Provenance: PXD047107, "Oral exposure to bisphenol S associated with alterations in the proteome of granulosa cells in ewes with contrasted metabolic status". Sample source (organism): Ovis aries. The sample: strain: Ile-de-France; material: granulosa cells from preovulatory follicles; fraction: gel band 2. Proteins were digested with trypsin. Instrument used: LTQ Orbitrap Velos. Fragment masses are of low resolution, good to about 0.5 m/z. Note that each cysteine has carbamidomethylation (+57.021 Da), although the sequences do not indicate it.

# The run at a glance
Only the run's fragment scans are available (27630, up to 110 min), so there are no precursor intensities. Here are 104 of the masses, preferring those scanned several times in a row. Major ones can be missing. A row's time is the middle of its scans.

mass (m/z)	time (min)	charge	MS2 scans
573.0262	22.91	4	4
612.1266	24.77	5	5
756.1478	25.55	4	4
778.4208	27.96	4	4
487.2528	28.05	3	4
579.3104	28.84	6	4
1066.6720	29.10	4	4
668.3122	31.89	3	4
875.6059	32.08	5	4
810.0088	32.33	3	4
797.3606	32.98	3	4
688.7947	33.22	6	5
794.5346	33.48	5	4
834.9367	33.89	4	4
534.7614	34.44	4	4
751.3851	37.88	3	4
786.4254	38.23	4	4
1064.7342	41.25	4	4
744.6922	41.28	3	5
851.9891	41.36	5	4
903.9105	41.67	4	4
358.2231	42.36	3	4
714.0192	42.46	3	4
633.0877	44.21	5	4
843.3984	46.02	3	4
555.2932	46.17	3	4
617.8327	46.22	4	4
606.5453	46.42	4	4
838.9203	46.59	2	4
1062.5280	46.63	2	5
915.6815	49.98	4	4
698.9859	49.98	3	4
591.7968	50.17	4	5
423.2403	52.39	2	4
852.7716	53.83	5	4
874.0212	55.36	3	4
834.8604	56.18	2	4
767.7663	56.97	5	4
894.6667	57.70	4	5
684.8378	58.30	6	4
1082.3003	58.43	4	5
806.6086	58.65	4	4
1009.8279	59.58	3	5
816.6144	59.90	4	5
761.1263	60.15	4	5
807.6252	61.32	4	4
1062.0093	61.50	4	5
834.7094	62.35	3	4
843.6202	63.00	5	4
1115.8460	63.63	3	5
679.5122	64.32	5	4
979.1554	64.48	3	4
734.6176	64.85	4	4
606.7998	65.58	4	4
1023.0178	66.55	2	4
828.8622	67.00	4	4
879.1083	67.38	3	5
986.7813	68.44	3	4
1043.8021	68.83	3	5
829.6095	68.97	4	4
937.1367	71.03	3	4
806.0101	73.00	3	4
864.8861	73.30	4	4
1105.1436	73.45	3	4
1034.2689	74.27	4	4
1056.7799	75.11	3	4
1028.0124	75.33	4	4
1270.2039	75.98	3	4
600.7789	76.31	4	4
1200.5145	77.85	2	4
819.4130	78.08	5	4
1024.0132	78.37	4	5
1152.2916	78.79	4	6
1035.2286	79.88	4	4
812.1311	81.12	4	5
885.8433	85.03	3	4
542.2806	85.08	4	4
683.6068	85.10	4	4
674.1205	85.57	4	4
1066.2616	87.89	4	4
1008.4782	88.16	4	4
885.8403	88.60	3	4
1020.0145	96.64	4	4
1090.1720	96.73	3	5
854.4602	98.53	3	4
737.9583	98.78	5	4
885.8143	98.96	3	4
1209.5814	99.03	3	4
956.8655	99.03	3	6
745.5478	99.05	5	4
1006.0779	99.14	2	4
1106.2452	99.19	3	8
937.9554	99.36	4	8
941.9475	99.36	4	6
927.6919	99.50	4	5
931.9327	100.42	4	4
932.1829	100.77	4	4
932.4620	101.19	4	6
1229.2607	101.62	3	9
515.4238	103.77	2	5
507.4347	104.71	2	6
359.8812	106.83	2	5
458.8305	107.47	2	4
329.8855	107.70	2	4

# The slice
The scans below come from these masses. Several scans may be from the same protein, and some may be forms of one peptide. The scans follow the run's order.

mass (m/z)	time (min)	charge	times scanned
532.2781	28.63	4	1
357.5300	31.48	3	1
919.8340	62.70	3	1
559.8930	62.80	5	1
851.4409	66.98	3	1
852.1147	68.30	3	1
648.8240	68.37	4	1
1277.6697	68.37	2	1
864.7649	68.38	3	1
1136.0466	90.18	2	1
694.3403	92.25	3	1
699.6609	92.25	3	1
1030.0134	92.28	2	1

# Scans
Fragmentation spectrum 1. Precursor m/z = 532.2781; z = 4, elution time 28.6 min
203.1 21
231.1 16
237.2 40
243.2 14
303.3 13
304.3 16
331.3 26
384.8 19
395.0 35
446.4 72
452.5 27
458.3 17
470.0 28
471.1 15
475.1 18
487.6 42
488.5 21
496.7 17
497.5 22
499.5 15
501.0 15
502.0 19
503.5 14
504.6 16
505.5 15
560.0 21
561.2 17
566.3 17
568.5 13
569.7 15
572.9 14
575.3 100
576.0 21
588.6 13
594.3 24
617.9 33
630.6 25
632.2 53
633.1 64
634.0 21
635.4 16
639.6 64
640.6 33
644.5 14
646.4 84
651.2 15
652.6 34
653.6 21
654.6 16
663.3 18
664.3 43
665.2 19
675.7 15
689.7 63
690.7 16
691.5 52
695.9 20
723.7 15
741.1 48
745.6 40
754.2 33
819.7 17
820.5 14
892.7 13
Best match: LHNQKTGQEVVFVAEPDSK [high, 90%]
From: Ribophorin II (RPN2, A0AC11B8P2)
Matched peaks:
mz,ion
446.4,y4
575.3,y5
646.4,y6
745.6,y7
892.7,y8
496.7,y9(2+)
568.5,b10(2+)
617.9,b11(2+)
691.5,b12(2+)
741.1,b13(2+)

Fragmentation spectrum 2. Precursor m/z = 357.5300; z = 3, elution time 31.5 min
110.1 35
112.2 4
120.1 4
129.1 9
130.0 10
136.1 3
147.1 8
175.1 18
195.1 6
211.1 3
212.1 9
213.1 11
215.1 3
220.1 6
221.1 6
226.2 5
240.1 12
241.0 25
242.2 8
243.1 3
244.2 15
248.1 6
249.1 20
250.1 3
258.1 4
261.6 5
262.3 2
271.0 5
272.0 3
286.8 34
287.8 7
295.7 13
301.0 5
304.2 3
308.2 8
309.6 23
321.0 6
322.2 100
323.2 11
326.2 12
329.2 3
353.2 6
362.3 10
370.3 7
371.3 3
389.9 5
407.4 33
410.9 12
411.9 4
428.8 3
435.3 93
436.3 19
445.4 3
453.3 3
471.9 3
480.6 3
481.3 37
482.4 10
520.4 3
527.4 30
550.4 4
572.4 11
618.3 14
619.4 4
Best match: QEIQHLFR [very high, 98%]
From: Ribophorin II (RPN2, A0AC11B8P2)
Matched peaks:
mz,ion
175.1,y1
322.2,y2
435.3,y3
572.4,y4
286.8,y4(2+)
407.4,y6(2+)
258.1,b2
240.1,b2-H2O
353.2,b3-H2O
618.3,b5-H2O
241.0,b2-NH3 or b4-H2O(2+)
110.1,immonium H
120.1,immonium F
436.3,y3 isotope
619.4,b5-H2O isotope

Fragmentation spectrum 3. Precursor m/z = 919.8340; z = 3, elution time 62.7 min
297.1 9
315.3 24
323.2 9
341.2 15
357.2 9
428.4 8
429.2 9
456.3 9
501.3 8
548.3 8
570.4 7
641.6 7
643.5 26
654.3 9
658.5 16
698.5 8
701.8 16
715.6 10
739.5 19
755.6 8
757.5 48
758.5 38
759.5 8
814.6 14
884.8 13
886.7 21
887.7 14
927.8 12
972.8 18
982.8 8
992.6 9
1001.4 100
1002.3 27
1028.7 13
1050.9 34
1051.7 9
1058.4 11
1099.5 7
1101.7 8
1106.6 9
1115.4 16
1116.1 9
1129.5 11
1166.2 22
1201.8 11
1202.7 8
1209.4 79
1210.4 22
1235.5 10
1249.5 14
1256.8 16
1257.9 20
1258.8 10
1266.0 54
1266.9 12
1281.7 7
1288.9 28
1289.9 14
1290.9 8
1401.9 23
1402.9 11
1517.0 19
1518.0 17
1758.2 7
Best match: VKISTEVGITNVDLSTVDKDQSIAPK [very high, 99%]
From: Ribophorin II (RPN2, A0AC11B8P2)
Matched peaks:
mz,ion
315.3,y3
643.5,y6
886.7,y8
1201.8,y11
1288.9,y12
1401.9,y13
701.8,y13(2+)
1517.0,y14
972.8,y18(2+)
1050.9,y20(2+)
1115.4,y21(2+)
1209.4,y23(2+)
1266.0,y24(2+)
341.2,b3
658.5,b6
757.5,b7
814.6,b8
1028.7,b10
1058.4,b20(2+)
1257.9,b24(2+)
1256.8,y24-H2O(2+)
323.2,b3-H2O
641.6,b6-NH3
739.5,b7-H2O
501.3,y9(2+) or a5
927.8,b9 or b18-H2O(2+)
1001.4,y9 or y19(2+)
887.7,y8 isotope
1202.7,y11 isotope
1289.9,y12 isotope
1402.9,y13 isotope
1518.0,y14 isotope

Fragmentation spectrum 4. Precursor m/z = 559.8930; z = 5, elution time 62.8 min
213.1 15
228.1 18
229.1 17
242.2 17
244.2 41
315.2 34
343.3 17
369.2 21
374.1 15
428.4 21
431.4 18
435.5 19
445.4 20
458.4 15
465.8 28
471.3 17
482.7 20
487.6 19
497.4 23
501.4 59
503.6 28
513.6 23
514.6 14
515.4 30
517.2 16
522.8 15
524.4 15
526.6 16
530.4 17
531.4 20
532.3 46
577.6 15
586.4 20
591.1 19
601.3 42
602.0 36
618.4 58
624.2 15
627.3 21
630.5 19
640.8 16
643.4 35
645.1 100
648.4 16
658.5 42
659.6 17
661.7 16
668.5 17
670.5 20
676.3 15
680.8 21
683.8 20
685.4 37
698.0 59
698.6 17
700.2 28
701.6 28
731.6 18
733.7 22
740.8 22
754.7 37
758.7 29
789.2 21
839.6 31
Compared with scan 3, this peptide measures about 37.95 Da heavier. The peaks in common include scan 3's y3, y6 and y13(2+).
Best match: VKISTEVGITNVDLSTVDKDQSIAPK, carrying a calcium ion in place of two protons (+37.947 Da) at an undetermined site [high, 90%]
From: Ribophorin II (RPN2, A0AC11B8P2)
Matched peaks:
mz,ion
244.2,y2
315.2,y3
515.4,y5
643.4,y6
645.1,y12(2+)
701.6,y13(2+)
228.1,b2
591.1,b11(2+)
698.0,b13(2+)
754.7,b14(2+)
839.6,b16-H2O(2+)
428.4,y4 or b4

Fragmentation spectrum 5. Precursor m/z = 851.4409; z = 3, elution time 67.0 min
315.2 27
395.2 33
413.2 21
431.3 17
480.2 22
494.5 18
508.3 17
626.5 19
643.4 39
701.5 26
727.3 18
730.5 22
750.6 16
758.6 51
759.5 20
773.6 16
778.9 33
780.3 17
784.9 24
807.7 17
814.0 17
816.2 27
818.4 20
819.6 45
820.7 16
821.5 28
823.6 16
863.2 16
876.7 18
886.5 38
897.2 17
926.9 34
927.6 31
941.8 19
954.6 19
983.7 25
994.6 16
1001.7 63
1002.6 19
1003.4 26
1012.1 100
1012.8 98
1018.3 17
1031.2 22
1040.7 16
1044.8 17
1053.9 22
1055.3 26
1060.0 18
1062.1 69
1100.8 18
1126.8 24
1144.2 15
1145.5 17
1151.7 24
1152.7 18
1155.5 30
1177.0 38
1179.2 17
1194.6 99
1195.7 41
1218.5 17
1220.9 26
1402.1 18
Relative to scan 3, this peptide measures about 205.18 Da lighter. The peaks in common include that scan's y3, y6, y8 and y13(2+). Moved by the same mass, divided by the ion's charge: that scan's b24(2+) to 1155.5 (b22(2+) here).
Best match: ISTEVGITNVDLSTVDKDQSIAPK with a sodium ion in place of a proton (+21.982 Da) (unlocalised) [high, 90%]
From: Ribophorin II (RPN2, A0AC11B8P2)
Matched peaks:
mz,ion
315.2,y3
643.4,y6
758.6,y7
886.5,y8
1001.7,y9
1100.8,y10
701.5,y13(2+)
819.6,y15(2+)
876.7,y16(2+)
926.9,y17(2+)
1012.1,y19(2+)
1177.0,y22(2+)
784.9,y22(3+)
814.0,y23(3+)
431.3,b4
1151.7,b11
727.3,b14(2+)
1155.5,b22(2+)
626.5,y6-NH3
413.2,b4-H2O
1194.6,b23-H2O(2+)
983.7,y18(2+) or y9-H2O
759.5,y7 isotope
1002.6,y9 isotope
1152.7,b11 isotope

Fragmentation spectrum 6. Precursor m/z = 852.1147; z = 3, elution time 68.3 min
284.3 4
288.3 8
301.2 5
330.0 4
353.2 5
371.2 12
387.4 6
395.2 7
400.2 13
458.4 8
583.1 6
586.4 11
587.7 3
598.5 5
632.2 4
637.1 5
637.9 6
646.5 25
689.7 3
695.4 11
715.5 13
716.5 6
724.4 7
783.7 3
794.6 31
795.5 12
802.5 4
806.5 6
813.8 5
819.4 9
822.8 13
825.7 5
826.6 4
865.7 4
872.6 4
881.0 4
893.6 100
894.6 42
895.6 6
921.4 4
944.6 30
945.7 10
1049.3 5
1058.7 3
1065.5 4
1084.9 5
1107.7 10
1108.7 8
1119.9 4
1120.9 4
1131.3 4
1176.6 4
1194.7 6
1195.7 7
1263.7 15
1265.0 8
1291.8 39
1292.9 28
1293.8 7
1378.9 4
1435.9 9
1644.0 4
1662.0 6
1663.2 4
Best match: YHVPVVVVPEGSPSYTQEQAVLR [very high, 99%]
From: Ribophorin II (RPN2, A0AC11B8P2)
Matched peaks:
mz,ion
288.3,y2
387.4,y3
458.4,y4
586.4,y5
715.5,y6
944.6,y8
1107.7,y9
1194.7,y10
1291.8,y11
646.5,y11(2+)
1378.9,y12
1435.9,y13
1662.0,y15
881.0,y16(2+)
301.2,b2
400.2,b3
695.4,b6
794.6,b7
893.6,b8
1263.7,b12
724.4,b14(2+)
1049.3,b19(2+)
1084.9,b20(2+)
822.8,y15-H2O(2+) or y15-NH3(2+)
716.5,y6 isotope
795.5,b7 isotope
894.6,b8 isotope
945.7,y8 isotope
1108.7,y9 isotope
1292.9,y11 isotope
1663.2,y15 isotope

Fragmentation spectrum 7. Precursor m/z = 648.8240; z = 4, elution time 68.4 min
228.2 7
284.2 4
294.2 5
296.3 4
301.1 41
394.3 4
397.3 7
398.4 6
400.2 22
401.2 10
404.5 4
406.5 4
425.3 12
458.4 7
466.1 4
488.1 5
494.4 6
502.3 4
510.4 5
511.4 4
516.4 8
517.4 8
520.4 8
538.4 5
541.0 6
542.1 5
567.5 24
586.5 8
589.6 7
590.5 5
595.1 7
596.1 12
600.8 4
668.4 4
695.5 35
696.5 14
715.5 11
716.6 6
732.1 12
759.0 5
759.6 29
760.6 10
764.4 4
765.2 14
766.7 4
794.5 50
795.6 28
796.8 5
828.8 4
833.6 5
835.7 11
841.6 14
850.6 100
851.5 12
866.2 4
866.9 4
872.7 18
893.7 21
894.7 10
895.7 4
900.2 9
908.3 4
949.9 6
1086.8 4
Best match: YHVPVVVVPEGSPSYTQEQAVLR with a calcium ion in place of two protons (+37.947 Da); the site is not settled [low, 40%]
From: Ribophorin II (RPN2, A0AC11B8P2), if the peptide is right
Matched peaks:
mz,ion
458.4,y4
586.5,y5
850.6,y15(2+)
900.2,y16(2+)
301.1,b2
400.2,b3
596.1,b5
695.5,b6
794.5,b7
893.7,b8
841.6,y15-H2O(2+)
715.5,b14-H2O(2+)
696.5,b6 isotope
795.6,b7 isotope
894.7,b8 isotope

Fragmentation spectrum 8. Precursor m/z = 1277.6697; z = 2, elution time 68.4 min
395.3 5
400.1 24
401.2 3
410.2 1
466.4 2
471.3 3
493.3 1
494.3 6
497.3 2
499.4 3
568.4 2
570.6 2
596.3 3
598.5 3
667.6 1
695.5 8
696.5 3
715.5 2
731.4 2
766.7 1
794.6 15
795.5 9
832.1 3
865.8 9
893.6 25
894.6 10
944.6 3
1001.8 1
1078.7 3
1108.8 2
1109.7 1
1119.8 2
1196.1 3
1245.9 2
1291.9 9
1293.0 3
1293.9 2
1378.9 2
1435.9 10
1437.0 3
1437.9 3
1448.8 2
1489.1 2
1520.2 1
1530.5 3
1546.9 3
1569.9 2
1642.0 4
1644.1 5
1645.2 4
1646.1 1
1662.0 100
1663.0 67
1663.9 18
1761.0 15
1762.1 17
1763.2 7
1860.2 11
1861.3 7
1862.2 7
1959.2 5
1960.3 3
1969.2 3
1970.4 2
The same neutral mass as scan 6, at another charge and at about the same time. The peaks in common include that scan's b7, b8, y6, y8, y11, y12, y13 and y15.
Best match: YHVPVVVVPEGSPSYTQEQAVLR [very high, 99%]
From: Ribophorin II (RPN2, A0AC11B8P2)
Matched peaks:
mz,ion
715.5,y6
944.6,y8
1291.9,y11
1378.9,y12
1435.9,y13
1662.0,y15
1761.0,y16
1860.2,y17
1959.2,y18
400.1,b3
596.3,b5
695.5,b6
794.6,b7
893.6,b8
1119.8,b10
1969.2,b18
1546.9,y14-H2O
1644.1,y15-H2O
1245.9,b12-H2O
865.8,a8
401.2,b3 isotope
696.5,b6 isotope
795.5,b7 isotope
894.6,b8 isotope
1293.0,y11 isotope
1437.0,y13 isotope
1645.2,y15-H2O isotope
1663.0,y15 isotope
1762.1,y16 isotope
1861.3,y17 isotope
1960.3,y18 isotope

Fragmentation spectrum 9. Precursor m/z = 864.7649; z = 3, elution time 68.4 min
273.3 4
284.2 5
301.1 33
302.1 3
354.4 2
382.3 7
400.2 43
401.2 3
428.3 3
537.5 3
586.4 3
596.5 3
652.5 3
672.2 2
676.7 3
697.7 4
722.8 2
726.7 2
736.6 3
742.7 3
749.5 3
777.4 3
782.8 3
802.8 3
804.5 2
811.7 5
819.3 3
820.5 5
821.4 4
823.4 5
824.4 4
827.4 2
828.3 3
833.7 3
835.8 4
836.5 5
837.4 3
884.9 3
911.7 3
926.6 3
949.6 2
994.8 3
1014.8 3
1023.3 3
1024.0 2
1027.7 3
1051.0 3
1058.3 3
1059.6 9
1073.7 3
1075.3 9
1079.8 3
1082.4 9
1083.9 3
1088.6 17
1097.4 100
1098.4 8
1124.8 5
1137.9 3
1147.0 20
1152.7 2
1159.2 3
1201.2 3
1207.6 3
Best match: unknown

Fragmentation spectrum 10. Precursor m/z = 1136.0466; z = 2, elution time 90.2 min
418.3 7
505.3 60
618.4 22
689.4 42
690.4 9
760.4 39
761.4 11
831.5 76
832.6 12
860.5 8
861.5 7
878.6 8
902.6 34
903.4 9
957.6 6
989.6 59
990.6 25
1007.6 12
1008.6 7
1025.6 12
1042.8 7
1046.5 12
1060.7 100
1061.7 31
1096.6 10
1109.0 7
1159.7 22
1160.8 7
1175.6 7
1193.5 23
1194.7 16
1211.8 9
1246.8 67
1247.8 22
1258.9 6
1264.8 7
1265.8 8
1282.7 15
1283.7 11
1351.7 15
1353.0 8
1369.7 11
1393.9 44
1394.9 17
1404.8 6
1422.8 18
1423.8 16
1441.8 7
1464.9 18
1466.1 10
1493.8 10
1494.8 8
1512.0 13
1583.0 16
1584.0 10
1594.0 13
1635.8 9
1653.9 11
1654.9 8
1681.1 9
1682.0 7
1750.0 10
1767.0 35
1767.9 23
Best match: NFESLSEAFSVASAAAALSENR [very high, 99%]
From: Ribophorin II (RPN2, A0AC11B8P2)
Matched peaks:
mz,ion
418.3,y3
505.3,y4
618.4,y5
689.4,y6
760.4,y7
831.5,y8
902.6,y9
989.6,y10
1060.7,y11
1159.7,y12
1246.8,y13
1393.9,y14
1464.9,y15
1594.0,y16
1681.1,y17
878.6,b8
1025.6,b9
1211.8,b11
1282.7,b12
1369.7,b13
1512.0,b15
1653.9,b17
1767.0,b18
1042.8,y11-H2O
860.5,b8-H2O
1007.6,b9-H2O
1264.8,b12-H2O
1265.8,b12-NH3
1351.7,b13-H2O
1422.8,b14-H2O
1493.8,b15-H2O
1635.8,b17-H2O
1750.0,b18-NH3
690.4,y6 isotope
761.4,y7 isotope
832.6,y8 isotope
903.4,y9 isotope
990.6,y10 isotope
1061.7,y11 isotope
1160.8,y12 isotope
1247.8,y13 isotope
1283.7,b12 isotope
1394.9,y14 isotope
1423.8,b14-H2O isotope
1466.1,y15 isotope
1654.9,b17 isotope
1682.0,y17 isotope
1767.9,b18 isotope

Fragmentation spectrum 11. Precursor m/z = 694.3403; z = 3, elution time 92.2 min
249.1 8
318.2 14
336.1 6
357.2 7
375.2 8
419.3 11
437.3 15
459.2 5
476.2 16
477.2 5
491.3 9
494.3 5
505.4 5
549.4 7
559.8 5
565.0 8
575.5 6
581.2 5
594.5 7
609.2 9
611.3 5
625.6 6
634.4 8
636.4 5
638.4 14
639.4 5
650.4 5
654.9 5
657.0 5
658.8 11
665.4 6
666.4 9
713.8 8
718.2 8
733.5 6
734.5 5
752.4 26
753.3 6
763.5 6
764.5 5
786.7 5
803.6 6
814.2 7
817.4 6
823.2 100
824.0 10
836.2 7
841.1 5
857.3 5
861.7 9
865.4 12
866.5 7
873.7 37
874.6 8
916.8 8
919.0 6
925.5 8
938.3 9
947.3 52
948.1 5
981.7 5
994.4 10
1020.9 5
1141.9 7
Best match: no confident match

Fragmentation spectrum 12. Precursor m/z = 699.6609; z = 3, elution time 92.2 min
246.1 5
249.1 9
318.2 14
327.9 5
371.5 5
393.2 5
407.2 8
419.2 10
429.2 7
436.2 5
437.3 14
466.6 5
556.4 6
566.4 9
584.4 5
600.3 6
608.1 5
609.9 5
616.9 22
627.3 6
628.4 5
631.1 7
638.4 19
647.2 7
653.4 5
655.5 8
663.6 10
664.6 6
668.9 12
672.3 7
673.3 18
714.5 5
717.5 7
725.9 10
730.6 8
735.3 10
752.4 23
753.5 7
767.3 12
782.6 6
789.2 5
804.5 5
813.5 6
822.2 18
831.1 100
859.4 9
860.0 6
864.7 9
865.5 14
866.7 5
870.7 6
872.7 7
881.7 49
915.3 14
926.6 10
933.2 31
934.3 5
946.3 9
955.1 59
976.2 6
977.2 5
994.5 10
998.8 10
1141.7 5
Best match: TSFTPIGDVFELNFMNVK plus a calcium ion in place of two protons (+37.947 Da), site not determined [high, 90%]
From: Ribophorin II (RPN2, A0AC11B8P2)
Matched peaks:
mz,ion
638.4,y5
752.4,y6
865.5,y7
994.5,y8
1141.7,y9
725.9,y12(2+)
782.6,y13(2+)
831.1,y14(2+)
881.7,y15(2+)
955.1,y16(2+)
998.8,y17(2+)
437.3,b4
647.2,b6
616.9,b11(2+)
673.3,b12(2+)
926.6,b16(2+)
976.2,b17(2+)
318.2,b3-H2O
419.2,b4-H2O
753.5,y6 isotope
866.7,y7 isotope

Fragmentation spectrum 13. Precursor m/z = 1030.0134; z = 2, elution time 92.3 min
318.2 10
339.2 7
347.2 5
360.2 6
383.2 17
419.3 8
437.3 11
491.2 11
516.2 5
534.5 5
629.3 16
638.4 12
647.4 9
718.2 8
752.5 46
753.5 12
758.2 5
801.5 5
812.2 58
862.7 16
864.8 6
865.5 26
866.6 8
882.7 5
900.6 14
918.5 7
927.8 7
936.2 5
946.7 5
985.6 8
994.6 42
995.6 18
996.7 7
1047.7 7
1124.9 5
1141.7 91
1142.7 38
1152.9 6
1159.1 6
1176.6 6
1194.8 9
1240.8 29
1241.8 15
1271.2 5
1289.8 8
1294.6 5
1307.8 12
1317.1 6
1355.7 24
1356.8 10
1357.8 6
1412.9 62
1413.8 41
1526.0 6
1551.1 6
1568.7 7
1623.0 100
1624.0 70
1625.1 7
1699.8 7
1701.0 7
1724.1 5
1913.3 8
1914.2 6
Compared with scan 12, this peptide measures about 37.95 Da lighter. The peaks in common include scan 12's b4, b6, y5, y6, y7, y8 and y9. Shifted by that mass, divided by the ion's charge: that scan's y14(2+) to 812.2, y15(2+) to 862.7, y16(2+) to 936.2.
Best match: TSFTPIGDVFELNFMNVK [very high, 99%]
From: Ribophorin II (RPN2, A0AC11B8P2)
Matched peaks:
mz,ion
360.2,y3
491.2,y4
638.4,y5
752.5,y6
865.5,y7
994.6,y8
1141.7,y9
1240.8,y10
1355.7,y11
1412.9,y12
1623.0,y14
812.2,y14(2+)
1724.1,y15
862.7,y15(2+)
936.2,y16(2+)
437.3,b4
534.5,b5
647.4,b6
918.5,b9
1194.8,b11
1307.8,b12
1568.7,b14
1699.8,b15
318.2,b3-H2O
419.3,b4-H2O
516.2,b5-H2O
629.3,b6-H2O
801.5,b8-H2O
900.6,b9-H2O
1047.7,b10-H2O
1176.6,b11-H2O
1289.8,b12-H2O
753.5,y6 isotope
866.6,y7 isotope
995.6,y8 isotope
1142.7,y9 isotope
1241.8,y10 isotope
1356.8,y11 isotope
1413.8,y12 isotope
1624.0,y14 isotope

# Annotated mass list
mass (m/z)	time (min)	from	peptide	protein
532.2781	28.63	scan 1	LHNQKTGQEVVFVAEPDSK	RPN2
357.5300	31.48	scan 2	QEIQHLFR	RPN2
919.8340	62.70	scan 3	VKISTEVGITNVDLSTVDKDQSIAPK	RPN2
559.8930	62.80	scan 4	VKISTEVGITNVDLSTVDKDQSIAPK, carrying a calcium ion in place of two protons (+37.947 Da) at an undetermined site	RPN2
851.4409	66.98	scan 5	ISTEVGITNVDLSTVDKDQSIAPK, carrying a sodium ion in place of a proton (+21.982 Da) at an undetermined site	RPN2
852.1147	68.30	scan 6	YHVPVVVVPEGSPSYTQEQAVLR	RPN2
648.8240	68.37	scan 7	YHVPVVVVPEGSPSYTQEQAVLR with a calcium ion in place of two protons (+37.947 Da); the site is not settled (only a guess)	RPN2, if the peptide is right
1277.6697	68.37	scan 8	YHVPVVVVPEGSPSYTQEQAVLR	RPN2
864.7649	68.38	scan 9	unknown	-
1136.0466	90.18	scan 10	NFESLSEAFSVASAAAALSENR	RPN2
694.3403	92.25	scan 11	unknown	-
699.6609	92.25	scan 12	TSFTPIGDVFELNFMNVK plus a calcium ion in place of two protons (+37.947 Da), site not determined	RPN2
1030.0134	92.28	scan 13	TSFTPIGDVFELNFMNVK	RPN2

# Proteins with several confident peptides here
- Scans 1, 2, 3, 4, 5, 6, 8, 10, 12 and 13: 7 peptides of Ribophorin II (RPN2, A0AC11B8P2). These scans cover residues 245-289, 323-340, 367-392, 438-456 and 524-531 of its 647 residues. Scan 7 may belong here too.